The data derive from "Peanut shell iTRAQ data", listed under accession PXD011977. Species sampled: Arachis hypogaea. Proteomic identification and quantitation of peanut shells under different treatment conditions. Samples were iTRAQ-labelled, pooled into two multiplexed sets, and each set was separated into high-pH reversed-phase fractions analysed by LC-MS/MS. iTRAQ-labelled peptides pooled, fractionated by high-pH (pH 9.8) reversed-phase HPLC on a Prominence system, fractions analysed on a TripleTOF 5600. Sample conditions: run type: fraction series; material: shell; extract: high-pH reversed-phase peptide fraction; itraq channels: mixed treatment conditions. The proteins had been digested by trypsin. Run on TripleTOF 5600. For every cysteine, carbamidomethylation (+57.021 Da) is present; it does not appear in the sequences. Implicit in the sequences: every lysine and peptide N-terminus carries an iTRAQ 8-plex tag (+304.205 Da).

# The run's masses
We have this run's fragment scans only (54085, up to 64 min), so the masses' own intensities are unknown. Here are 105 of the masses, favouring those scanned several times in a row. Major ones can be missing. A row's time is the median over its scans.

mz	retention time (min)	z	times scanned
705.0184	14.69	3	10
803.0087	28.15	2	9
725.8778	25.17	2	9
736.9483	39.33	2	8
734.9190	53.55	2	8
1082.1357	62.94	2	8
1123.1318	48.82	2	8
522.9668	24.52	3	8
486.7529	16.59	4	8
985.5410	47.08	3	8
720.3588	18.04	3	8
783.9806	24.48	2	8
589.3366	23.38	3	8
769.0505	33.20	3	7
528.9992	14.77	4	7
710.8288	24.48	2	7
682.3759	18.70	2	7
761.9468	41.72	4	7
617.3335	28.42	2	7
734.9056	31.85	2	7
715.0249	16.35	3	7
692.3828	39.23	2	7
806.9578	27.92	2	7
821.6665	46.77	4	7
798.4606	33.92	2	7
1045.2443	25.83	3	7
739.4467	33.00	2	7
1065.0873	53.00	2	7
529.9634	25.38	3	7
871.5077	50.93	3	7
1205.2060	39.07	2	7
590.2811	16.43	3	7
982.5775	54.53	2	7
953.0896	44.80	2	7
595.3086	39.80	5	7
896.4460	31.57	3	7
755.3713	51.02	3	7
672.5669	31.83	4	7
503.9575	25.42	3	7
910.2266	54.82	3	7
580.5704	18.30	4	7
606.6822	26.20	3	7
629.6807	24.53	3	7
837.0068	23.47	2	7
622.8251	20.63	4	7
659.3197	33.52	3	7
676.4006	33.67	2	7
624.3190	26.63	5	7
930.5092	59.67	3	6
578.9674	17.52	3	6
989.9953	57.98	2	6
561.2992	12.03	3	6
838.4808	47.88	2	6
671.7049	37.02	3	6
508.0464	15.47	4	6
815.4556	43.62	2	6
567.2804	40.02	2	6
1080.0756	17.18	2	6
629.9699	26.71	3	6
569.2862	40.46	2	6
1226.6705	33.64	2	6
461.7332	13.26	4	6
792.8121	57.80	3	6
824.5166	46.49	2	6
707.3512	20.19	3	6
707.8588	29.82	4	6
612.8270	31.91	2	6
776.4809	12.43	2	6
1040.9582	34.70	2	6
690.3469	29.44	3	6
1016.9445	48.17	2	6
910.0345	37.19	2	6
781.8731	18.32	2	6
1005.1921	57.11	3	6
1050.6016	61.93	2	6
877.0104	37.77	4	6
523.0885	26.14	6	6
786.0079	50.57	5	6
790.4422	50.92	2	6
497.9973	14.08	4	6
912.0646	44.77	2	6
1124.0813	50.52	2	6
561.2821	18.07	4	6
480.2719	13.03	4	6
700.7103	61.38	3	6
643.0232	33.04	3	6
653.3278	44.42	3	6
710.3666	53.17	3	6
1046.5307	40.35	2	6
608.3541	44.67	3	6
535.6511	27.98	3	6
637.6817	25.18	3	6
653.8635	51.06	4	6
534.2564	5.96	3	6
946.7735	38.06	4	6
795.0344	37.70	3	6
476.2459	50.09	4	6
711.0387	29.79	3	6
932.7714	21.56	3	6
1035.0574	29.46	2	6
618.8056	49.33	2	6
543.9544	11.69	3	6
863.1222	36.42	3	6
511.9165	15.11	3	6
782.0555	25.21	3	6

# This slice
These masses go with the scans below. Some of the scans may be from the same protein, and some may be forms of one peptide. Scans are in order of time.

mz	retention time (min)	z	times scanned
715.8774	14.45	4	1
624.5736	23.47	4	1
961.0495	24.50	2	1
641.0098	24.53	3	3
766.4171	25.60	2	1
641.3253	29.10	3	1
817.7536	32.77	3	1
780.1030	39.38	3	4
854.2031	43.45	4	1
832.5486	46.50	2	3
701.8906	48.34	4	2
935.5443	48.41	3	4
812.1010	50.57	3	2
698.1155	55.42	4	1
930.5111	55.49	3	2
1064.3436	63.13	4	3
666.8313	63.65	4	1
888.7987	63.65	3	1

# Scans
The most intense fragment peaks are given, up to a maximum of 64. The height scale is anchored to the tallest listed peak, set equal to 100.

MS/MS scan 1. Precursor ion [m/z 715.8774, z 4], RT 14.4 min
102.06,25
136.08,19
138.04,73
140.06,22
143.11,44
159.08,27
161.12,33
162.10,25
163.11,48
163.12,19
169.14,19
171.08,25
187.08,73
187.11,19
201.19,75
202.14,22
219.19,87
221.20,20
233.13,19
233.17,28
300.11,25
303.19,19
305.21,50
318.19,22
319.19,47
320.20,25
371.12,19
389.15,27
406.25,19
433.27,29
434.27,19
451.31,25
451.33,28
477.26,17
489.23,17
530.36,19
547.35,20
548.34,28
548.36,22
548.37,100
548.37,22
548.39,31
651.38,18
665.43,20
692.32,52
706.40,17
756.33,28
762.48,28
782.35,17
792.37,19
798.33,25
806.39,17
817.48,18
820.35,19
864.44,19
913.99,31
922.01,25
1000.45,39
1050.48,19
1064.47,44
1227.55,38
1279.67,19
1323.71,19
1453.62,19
Ions assigned:
548.37  y2
1064.47  b6
1227.55  b7
692.32  b9^2
1000.45  b17^2
305.21  whole tag
Potential peptides:
  REEDDDYVGAGAGASSDVLTPK | 0.60
  something else | 0.40

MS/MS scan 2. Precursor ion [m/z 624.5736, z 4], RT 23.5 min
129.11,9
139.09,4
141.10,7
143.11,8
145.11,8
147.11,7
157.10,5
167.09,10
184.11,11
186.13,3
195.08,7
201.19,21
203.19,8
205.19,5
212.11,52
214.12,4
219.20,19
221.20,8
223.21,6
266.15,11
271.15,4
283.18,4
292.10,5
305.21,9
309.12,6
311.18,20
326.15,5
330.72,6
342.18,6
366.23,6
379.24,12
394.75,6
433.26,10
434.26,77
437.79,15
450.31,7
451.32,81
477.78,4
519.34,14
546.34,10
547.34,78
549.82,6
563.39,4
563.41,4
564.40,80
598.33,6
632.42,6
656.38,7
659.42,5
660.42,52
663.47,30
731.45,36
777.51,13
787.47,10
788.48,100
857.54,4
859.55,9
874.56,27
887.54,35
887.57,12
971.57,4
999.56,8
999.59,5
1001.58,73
Ions assigned:
451.32  y1
547.34  b2
660.42  b3
731.45  b4
519.34  a2
632.42  a3
305.21  whole tag
Potential peptides:
  LELAREEPSDENMPEK | 0.65
  something else | 0.35

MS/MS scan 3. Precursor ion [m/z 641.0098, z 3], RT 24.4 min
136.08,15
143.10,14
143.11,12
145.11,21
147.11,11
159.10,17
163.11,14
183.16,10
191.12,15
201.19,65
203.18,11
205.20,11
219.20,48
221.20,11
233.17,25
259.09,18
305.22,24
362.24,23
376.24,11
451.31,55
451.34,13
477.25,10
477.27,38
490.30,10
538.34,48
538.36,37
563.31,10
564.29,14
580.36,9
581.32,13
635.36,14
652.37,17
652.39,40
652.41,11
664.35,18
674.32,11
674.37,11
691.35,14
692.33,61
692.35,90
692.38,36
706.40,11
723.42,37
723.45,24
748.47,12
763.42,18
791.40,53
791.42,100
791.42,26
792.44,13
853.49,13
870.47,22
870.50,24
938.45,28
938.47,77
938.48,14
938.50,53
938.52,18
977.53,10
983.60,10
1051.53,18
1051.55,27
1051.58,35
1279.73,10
Ions assigned:
451.31  y1
652.39  y3
723.42  y4
870.50  y5
983.60  y6
362.24  b1
477.27  b2
564.29  b3
692.35  b4
791.42  b5
938.48  b6
1051.58  b7
706.40  y4-17
664.35  a4
763.42  a5
635.36  parent-17^3
305.22  whole tag
Potential peptides:
  GDSQVFLFANSK | 0.99

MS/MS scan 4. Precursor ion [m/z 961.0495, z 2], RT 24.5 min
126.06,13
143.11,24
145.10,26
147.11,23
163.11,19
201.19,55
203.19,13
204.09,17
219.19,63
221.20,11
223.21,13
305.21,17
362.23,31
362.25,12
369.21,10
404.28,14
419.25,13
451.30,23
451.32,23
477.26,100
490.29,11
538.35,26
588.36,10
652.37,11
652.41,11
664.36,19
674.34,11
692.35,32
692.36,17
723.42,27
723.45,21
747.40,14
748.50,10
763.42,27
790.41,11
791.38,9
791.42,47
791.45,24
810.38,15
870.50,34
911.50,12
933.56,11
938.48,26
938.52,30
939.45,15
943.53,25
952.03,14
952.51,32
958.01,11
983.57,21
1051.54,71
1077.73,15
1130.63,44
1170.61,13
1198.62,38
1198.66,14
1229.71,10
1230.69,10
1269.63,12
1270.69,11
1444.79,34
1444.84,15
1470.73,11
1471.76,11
Same neutral mass as scan 3, at another charge and at about the same time. Recurring here: scan 3's b1, b2, b4, b5, b6, y1, y4 and y5.
Ions assigned:
451.32  y1
538.35  y2
723.42  y4
870.50  y5
983.57  y6
1130.63  y7
1229.71  y8
1444.79  y10
362.23  b1
477.26  b2
692.35  b4
791.42  b5
938.48  b6
1198.66  b8
1470.73  b11
674.34  b4-18
763.42  a5
952.03  parent-18^2
952.51  parent-17^2
305.21  whole tag
Potential peptides:
  GDSQVFLFANSK | 0.99

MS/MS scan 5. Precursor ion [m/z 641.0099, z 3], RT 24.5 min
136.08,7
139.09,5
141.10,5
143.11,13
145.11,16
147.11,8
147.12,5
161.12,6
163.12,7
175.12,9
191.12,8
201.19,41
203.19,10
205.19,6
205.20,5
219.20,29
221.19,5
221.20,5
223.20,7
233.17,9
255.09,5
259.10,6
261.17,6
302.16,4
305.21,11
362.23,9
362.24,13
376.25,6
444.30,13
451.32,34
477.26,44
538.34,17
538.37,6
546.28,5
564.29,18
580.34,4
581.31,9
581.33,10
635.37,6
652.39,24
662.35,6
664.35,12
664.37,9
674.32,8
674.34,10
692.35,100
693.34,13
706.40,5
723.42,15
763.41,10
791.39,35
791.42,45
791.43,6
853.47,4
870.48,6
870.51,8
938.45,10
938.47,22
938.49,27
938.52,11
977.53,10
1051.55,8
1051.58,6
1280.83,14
Same precursor as scan 3 and at about the same time. Shared peaks include that scan's b4, b5, b6, b7, y1, y3, y4 and y5.
Ions assigned:
451.32  y1
538.34  y2
652.39  y3
723.42  y4
870.51  y5
362.24  b1
477.26  b2
564.29  b3
692.35  b4
791.42  b5
938.49  b6
1051.58  b7
261.17  y2-17^2
635.37  y3-17
706.40  y4-17
853.47  y5-17
546.28  b3-18
674.34  b4-18
305.21  whole tag
Potential peptides:
  GDSQVFLFANSK | 0.99

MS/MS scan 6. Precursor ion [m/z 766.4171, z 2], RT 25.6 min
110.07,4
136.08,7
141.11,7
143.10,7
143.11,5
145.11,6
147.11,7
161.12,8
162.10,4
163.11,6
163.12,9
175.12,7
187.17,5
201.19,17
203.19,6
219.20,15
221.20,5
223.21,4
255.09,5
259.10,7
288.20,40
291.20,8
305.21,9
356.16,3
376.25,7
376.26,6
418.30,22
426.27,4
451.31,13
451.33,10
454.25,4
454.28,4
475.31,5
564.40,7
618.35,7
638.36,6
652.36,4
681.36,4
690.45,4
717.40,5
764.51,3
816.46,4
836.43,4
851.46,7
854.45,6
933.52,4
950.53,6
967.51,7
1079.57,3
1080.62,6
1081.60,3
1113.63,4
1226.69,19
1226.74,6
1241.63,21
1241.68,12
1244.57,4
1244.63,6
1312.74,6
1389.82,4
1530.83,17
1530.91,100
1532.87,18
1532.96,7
Ions assigned: none made
Potential peptides: unidentified

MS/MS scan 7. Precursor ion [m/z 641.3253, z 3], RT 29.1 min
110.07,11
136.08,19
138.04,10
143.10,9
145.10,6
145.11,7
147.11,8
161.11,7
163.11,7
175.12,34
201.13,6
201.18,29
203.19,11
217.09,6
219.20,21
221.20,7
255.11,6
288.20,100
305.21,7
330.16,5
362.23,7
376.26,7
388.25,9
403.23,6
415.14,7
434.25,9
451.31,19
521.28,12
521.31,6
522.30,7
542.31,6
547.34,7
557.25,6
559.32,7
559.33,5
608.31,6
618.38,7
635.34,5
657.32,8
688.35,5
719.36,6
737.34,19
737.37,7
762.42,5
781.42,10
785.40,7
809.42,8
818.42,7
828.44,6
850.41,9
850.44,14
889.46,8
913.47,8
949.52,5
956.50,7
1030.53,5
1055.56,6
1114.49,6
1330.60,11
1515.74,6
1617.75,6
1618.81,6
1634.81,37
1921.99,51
Ions assigned:
288.20  y2
403.23  y3
559.33  y4
521.28  b2
608.31  b3
737.37  b4
850.44  b5
949.52  b6
1634.81  b12
542.31  y4-17
657.32  y5-17
956.50  y8-17
1055.56  y9-17
719.36  b4-18
635.34  parent-18^3
330.16  internal-SEL
305.21  whole tag
Potential peptides:
  TDSELVEAVDRDLR | 0.99

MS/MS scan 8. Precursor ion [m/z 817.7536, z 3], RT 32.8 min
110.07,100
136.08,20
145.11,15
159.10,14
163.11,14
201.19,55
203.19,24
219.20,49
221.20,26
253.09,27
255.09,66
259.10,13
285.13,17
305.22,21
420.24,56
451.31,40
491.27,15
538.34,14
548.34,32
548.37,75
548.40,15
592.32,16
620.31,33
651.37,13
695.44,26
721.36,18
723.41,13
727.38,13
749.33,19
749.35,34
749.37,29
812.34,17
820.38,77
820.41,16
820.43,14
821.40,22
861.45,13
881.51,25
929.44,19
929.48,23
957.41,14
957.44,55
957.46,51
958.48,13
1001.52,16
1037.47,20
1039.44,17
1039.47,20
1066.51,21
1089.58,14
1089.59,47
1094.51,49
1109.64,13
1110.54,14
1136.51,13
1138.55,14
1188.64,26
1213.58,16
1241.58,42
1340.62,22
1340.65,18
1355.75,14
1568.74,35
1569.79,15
Ions assigned:
451.31  y1
548.37  y2
695.44  y3
881.51  y4
1109.64  y6
1355.75  y8
420.24  b1
491.27  b2
620.31  b3
749.37  b4
820.41  b5
957.46  b6
1094.51  b7
1241.58  b8
1340.65  b9
727.38  b10^2
1568.74  b11
592.32  a3
721.36  a4
1066.51  a7
1213.58  a8
Potential peptides:
  DAEEAHHFVLDWFPK picked at isotope +2 | 0.99

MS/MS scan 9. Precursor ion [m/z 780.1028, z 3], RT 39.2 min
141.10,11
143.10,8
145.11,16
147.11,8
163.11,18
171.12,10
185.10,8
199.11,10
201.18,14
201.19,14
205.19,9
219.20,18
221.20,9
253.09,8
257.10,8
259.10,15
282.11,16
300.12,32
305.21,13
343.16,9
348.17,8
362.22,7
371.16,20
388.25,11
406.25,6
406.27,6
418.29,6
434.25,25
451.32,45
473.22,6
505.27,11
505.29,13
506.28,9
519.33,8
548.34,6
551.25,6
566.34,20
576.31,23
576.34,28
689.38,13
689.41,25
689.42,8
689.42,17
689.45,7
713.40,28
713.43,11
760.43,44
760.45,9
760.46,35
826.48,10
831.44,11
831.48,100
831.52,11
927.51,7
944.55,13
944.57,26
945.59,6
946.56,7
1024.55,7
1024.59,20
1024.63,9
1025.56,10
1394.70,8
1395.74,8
Ions assigned:
451.32  y1
566.34  y2
1024.59  y6
434.25  b1
505.29  b2
689.42  b4
760.45  b5
831.48  b6
944.57  b7
548.34  a3
305.21  whole tag
Potential peptides:
  EAALAAIPSDAPTIFDK | 0.99

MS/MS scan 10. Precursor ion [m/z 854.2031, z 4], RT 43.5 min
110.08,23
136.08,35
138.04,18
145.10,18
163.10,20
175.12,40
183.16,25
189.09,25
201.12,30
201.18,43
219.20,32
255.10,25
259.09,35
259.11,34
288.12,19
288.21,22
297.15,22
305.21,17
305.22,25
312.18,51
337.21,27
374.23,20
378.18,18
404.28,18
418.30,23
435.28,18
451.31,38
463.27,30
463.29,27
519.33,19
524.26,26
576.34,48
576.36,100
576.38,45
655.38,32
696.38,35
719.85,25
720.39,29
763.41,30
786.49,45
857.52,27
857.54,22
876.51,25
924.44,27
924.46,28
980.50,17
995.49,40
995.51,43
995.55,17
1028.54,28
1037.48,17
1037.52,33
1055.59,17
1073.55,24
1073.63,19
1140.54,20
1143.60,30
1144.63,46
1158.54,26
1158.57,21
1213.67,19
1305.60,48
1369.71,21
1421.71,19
Ions assigned:
312.18  y2
524.26  y4
720.39  y6
980.50  y8
1037.52  y9
655.38  b4
1028.54  b7
1369.71  b10
Potential peptides:
  AAAHPFENVQSLLPPNSWLGPYPVPDHR | 0.55
  something else | 0.45

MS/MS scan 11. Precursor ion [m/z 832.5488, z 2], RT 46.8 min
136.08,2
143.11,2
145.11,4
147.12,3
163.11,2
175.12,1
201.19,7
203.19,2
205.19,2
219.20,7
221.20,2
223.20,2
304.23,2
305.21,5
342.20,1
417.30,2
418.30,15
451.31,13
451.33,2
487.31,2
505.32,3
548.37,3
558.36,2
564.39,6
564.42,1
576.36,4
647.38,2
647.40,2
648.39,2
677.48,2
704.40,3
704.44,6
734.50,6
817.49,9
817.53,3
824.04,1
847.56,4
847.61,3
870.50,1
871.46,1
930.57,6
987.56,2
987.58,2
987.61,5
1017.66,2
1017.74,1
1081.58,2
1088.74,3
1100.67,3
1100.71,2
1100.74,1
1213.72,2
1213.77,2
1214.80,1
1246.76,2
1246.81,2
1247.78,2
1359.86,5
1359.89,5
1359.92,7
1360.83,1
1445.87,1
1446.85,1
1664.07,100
Ions assigned:
451.31  y1
677.48  y3
734.50  y4
847.61  y5
1088.74  y8
1246.81  y10
418.30  b1
505.32  b2
576.36  b3
647.40  b4
987.61  b8
1100.71  b9
1213.77  b10
487.31  b2-18
558.36  b3-18
548.37  a3
824.04  parent-17^2
1664.07  parent
305.21  whole tag
Potential peptides:
  LSAAGILGILK | 0.99

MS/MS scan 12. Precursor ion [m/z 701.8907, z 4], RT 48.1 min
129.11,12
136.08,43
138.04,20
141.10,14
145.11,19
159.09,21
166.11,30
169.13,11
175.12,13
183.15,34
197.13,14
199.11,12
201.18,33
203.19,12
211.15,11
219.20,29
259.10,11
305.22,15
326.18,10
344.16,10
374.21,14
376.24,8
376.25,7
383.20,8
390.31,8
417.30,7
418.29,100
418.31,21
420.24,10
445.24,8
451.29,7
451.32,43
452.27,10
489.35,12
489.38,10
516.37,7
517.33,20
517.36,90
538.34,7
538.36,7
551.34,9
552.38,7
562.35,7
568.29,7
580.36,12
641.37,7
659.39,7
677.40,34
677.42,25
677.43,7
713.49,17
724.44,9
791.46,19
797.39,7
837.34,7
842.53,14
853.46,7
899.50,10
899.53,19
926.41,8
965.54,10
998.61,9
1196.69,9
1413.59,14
Ions assigned:
451.32  y1
580.36  y2
677.42  y3
791.46  y4
418.29  b1
517.36  b2
713.49  b4
842.53  b5
899.53  b6
998.61  b7
562.35  y2-18
1196.69  b9-18
Potential peptides:
  LVPVEGVESPLYALEINPEK | 0.99

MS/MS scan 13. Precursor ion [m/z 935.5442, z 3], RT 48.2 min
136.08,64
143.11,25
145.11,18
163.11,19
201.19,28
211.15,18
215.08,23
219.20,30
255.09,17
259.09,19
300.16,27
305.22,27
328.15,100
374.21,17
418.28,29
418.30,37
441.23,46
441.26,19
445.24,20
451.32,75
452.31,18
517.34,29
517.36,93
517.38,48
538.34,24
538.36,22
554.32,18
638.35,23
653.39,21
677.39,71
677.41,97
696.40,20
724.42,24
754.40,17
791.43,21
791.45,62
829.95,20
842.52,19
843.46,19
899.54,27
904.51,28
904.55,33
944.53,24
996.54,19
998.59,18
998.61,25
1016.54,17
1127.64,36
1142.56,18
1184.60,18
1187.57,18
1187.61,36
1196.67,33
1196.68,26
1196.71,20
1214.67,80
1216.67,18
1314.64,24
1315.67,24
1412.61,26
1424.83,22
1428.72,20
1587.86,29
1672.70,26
Same neutral mass as scan 12, in a different charge state and at about the same time. The peaks in common include that scan's b1, b2, b5, b6, b7, y1, y3 and y4.
Ions assigned:
451.32  y1
677.41  y3
791.45  y4
904.55  y5
418.30  b1
517.36  b2
842.52  b5
899.54  b6
998.61  b7
1127.64  b8
1214.67  b9
1424.83  b11
1587.86  b12
1016.54  y6-17
944.53  y14-18^2
1196.68  b9-18
445.24  internal-PLYA
Potential peptides:
  LVPVEGVESPLYALEINPEK | 0.99

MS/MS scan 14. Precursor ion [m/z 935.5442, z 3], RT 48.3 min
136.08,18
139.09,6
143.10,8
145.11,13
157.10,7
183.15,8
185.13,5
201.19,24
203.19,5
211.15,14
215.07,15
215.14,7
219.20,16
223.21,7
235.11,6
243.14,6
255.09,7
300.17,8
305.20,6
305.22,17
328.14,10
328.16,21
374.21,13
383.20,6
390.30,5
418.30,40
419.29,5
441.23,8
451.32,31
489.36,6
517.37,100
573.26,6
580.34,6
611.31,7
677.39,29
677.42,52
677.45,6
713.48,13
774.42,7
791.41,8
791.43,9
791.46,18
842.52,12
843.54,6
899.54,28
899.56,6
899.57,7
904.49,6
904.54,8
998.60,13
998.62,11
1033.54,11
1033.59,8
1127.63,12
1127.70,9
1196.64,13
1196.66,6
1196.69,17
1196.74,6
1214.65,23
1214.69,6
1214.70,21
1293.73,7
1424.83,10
The same precursor as scan 13 and at about the same time. The peaks in common include that scan's b6, b7, b9, b11, y1, y3, y4 and y5.
Ions assigned:
451.32  y1
677.42  y3
791.46  y4
904.54  y5
1033.59  y6
418.30  b1
517.37  b2
713.48  b4
842.52  b5
899.54  b6
998.62  b7
1214.70  b9
1424.83  b11
774.42  y4-17
1196.69  b9-18
1293.73  b10-18
390.30  a1
489.36  a2
185.13  internal-AL
235.11  internal-YA
374.21  internal-PLY
611.31  internal-PVEGVE
136.08  imm. Y
Potential peptides:
  LVPVEGVESPLYALEINPEK | 0.99

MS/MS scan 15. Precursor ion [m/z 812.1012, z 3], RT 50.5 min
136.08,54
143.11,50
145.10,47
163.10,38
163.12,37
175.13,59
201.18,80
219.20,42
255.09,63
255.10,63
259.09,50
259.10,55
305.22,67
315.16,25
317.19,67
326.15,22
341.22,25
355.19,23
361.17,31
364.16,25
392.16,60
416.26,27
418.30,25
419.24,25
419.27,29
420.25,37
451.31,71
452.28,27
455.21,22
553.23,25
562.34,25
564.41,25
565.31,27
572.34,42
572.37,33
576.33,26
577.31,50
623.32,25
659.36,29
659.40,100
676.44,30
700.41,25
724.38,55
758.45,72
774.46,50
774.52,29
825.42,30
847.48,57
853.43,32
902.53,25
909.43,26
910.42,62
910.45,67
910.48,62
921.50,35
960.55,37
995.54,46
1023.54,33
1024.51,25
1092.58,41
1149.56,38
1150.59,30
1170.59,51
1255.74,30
Ions assigned:
416.26  y4
572.34  y6
659.40  y7
758.45  y8
921.50  y9
1092.58  y11
577.31  b3
724.38  b4
853.43  b5
910.45  b6
1023.54  b7
1170.59  b8
623.32  y13-17^2
995.54  a7
315.16  internal-SGVA
Potential peptides:
  NTGFEGLFLGGNYVSGVALGR picked at isotope +2 | 0.55
  NTGFEGLFLGGN[Deamidated]YVSGVALGR picked at isotope +1 | 0.45

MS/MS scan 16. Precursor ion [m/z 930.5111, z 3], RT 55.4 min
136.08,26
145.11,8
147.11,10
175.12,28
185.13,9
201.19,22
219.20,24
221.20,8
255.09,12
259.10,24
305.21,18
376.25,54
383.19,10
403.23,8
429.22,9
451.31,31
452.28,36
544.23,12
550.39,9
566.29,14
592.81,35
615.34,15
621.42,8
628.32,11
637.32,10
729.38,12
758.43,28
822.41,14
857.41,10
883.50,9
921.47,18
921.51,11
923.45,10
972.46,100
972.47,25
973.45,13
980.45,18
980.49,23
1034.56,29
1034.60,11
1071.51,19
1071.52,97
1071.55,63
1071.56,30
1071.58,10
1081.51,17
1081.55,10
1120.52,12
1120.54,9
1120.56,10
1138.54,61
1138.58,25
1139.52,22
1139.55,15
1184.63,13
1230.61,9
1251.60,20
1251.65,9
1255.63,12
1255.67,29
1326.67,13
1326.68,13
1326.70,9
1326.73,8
Ions assigned:
403.23  y3
566.29  y4
637.32  y5
822.41  y7
923.45  y8
980.49  y9
1081.51  y10
1138.54  y11
1251.65  y12
452.28  b1
615.34  b2
729.38  b3
972.47  b5
1071.55  b6
1184.63  b7
1255.67  b8
1326.70  b9
1120.54  y11-18
305.21  whole tag
Potential peptides:
  FYNQDVIAAVILGTGTNAAYVER | 0.99

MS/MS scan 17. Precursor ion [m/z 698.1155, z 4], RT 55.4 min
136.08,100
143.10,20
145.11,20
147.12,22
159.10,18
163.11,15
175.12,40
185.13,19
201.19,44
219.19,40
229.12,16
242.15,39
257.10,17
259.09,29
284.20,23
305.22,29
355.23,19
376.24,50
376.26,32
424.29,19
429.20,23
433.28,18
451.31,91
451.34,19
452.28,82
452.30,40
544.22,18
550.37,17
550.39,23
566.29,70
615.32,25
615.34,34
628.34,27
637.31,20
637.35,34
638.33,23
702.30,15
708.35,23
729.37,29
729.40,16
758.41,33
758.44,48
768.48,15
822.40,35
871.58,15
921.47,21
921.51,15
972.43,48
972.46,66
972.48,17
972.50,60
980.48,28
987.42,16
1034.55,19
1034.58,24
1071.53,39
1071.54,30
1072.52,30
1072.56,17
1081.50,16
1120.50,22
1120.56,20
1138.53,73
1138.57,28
The same neutral mass as scan 16, at another charge and at about the same time. Recurring here: that scan's b1, b2, b5, b6, y4, y7, y9 and y11.
Ions assigned:
566.29  y4
822.40  y7
980.48  y9
1138.53  y11
452.28  b1
615.34  b2
729.40  b3
972.48  b5
1071.54  b6
1120.56  y11-18
424.29  a1
355.23  internal-VIAA
Potential peptides:
  FYNQDVIAAVILGTGTNAAYVER | 0.90

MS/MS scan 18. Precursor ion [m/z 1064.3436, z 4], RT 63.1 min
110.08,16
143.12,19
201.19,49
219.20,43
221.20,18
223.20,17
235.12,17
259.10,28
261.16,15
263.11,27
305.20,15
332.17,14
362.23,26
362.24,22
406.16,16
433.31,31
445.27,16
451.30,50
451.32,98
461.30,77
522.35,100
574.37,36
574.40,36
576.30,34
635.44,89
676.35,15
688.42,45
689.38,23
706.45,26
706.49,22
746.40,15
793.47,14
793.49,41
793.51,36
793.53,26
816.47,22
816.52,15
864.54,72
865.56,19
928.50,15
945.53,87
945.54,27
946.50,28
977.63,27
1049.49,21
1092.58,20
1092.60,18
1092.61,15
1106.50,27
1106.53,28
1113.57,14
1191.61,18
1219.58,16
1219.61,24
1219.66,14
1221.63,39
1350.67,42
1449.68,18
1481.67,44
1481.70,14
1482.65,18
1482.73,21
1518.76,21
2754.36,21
Ions assigned:
451.32  y1
522.35  y2
635.44  y3
706.49  y4
793.51  y5
864.54  y6
977.63  y7
461.30  b2
574.40  b3
688.42  b4
945.53  b6
1092.60  b7
1221.63  b8
1350.67  b9
928.50  b6-17
1518.76  b11-18
433.31  a2
235.12  internal-PH
332.17  internal-PPH
406.16  internal-EFE
689.38  internal-PPHLMI
Potential peptides:
  GVINQEFEEVSIPPHLMIGSSEGLFDFIASALAK | 0.90

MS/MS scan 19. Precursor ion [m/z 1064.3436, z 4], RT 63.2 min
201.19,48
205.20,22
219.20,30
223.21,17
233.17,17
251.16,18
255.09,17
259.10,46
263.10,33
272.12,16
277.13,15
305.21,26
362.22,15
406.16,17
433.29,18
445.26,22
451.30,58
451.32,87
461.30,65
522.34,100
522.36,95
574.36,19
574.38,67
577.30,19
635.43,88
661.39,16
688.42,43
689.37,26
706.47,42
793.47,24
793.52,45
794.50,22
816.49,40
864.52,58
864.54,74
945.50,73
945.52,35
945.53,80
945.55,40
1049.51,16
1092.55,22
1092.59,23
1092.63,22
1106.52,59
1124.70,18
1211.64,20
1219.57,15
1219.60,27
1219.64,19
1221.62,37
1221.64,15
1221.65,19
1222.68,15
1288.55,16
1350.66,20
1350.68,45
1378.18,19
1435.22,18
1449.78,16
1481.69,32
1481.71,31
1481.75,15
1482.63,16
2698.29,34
Same precursor as scan 18 and at about the same time. Shared peaks include that scan's b8, b9, y1, y2, y3, y4, y5 and y6.
Ions assigned:
451.32  y1
522.36  y2
635.43  y3
706.47  y4
793.52  y5
864.54  y6
1124.70  y8
461.30  b2
574.38  b3
688.42  b4
816.49  b5
945.53  b6
1092.59  b7
1221.64  b8
1350.68  b9
1449.78  b10
1378.18  b23^2
1222.68  y9-17
445.26  internal-IPPH
305.21  whole tag
Potential peptides:
  GVINQEFEEVSIPPHLMIGSSEGLFDFIASALAK | 0.99

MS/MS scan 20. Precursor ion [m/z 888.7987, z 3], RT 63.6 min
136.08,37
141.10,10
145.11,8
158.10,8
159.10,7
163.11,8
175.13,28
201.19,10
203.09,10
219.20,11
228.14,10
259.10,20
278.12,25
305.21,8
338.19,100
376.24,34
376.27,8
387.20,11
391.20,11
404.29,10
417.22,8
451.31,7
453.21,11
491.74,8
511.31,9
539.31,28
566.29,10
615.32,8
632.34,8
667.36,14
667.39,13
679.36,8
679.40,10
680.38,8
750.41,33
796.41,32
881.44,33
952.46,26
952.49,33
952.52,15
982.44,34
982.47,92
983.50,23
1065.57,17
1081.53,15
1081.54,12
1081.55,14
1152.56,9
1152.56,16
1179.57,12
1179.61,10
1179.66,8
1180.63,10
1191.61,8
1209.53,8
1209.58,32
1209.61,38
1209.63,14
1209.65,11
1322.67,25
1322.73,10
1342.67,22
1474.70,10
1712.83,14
Ions assigned:
338.19  y2
453.21  y3
566.29  y4
679.36  y5
750.41  y6
881.44  y7
952.49  y8
1065.57  y9
1179.61  y10
1342.67  y11
376.24  b1
539.31  b2
667.36  b3
796.41  b4
982.47  b6
1081.54  b7
1152.56  b8
1209.61  b9
1322.67  b10
1191.61  b9-18
511.31  a2
387.20  internal-LAMA
Potential peptides:
  AYQEADVAGLYNLAMAIIDYR | 0.99

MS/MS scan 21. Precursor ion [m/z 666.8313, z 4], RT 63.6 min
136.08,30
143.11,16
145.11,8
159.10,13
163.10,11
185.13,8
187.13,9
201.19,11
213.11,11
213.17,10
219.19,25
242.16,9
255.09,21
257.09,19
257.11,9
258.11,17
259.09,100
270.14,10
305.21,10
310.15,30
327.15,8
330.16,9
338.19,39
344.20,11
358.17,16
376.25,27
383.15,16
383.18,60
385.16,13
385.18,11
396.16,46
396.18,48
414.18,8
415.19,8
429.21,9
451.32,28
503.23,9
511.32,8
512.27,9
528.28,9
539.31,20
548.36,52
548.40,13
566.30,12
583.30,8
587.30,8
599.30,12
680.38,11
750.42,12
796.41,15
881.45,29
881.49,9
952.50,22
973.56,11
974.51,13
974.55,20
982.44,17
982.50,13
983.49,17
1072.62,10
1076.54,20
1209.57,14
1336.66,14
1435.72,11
The same neutral mass as scan 20, in a different charge state and at about the same time. Shared peaks include that scan's b1, b2, b4, y4, y6, y7 and y8.
Ions assigned:
566.30  y4
750.42  y6
881.45  y7
952.50  y8
376.25  b1
539.31  b2
796.41  b4
511.32  a2
305.21  whole tag
Potential peptides:
  AYQEADVAGLYNLAMAIIDYR | 0.90

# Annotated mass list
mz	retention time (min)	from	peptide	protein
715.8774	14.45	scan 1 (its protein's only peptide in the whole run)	REEDDDYVGAGAGASSDVLTPK (uncertain)	Hydroxyproline-rich glycoprotein family protein (A0A445EXD7), if the peptide is right (rests on one peptide)
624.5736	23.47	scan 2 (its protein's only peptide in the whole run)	LELAREEPSDENMPEK (uncertain)	Uncharacterized protein (A0A444YA58), if the peptide is right (rests on one peptide)
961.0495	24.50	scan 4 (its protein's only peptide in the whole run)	GDSQVFLFANSK	Large ribosomal subunit protein eL24 (A0A445E7L6) (rests on one peptide)
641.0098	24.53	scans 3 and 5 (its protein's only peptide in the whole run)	GDSQVFLFANSK	Large ribosomal subunit protein eL24 (A0A445E7L6) (rests on one peptide)
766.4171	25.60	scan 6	no label	-
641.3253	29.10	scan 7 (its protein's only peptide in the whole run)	TDSELVEAVDRDLR	Protoporphyrinogen oxidase (A0A445BLL4) (rests on one peptide)
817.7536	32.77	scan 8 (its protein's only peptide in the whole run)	DAEEAHHFVLDWFPK picked at isotope +2	Dienelactone hydrolase domain-containing protein (A0A445ELA9) (rests on one peptide)
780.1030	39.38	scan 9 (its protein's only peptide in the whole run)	EAALAAIPSDAPTIFDK	HIT domain-containing protein (A0A444YQD7) (rests on one peptide)
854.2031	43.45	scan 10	AAAHPFENVQSLLPPNSWLGPYPVPDHR (uncertain)	Clustered mitochondria protein homolog (A0A445BZL8), if the peptide is right
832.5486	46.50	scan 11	LSAAGILGILK	Phosphotransferase (A0A445DXW4)
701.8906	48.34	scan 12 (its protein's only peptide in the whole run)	LVPVEGVESPLYALEINPEK	ArsA/GET3 Anion-transporting ATPase-like domain-containing protein (A0A445E4P9) (rests on one peptide)
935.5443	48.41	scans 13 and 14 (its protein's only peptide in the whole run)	LVPVEGVESPLYALEINPEK	ArsA/GET3 Anion-transporting ATPase-like domain-containing protein (A0A445E4P9) (rests on one peptide)
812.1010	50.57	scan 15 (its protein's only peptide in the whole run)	NTGFEGLFLGGNYVSGVALGR picked at isotope +2 (uncertain)	Protoporphyrinogen oxidase (A0A445BLL4) (rests on one peptide)
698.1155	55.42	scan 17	FYNQDVIAAVILGTGTNAAYVER	Phosphotransferase (A0A445DXW4)
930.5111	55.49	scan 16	FYNQDVIAAVILGTGTNAAYVER	Phosphotransferase (A0A445DXW4)
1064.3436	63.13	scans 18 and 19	GVINQEFEEVSIPPHLMIGSSEGLFDFIASALAK	Phosphotransferase (A0A445DXW4)
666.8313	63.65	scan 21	AYQEADVAGLYNLAMAIIDYR	Clustered mitochondria protein homolog (A0A445BZL8)
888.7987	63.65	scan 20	AYQEADVAGLYNLAMAIIDYR	Clustered mitochondria protein homolog (A0A445BZL8)

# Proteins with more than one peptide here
- Scans 7 and 15: 2 peptides of Protoporphyrinogen oxidase (Ahy_A09g045116, A0A445BLL4). These scans cover residues 460-473 and 516-536 of its 558 residues.
- Scans 11, 16, 17, 18 and 19: 3 peptides of Phosphotransferase (Ahy_A03g014503, A0A445DXW4). These scans cover residues 168-201, 288-310 and 457-467 of its 546 residues.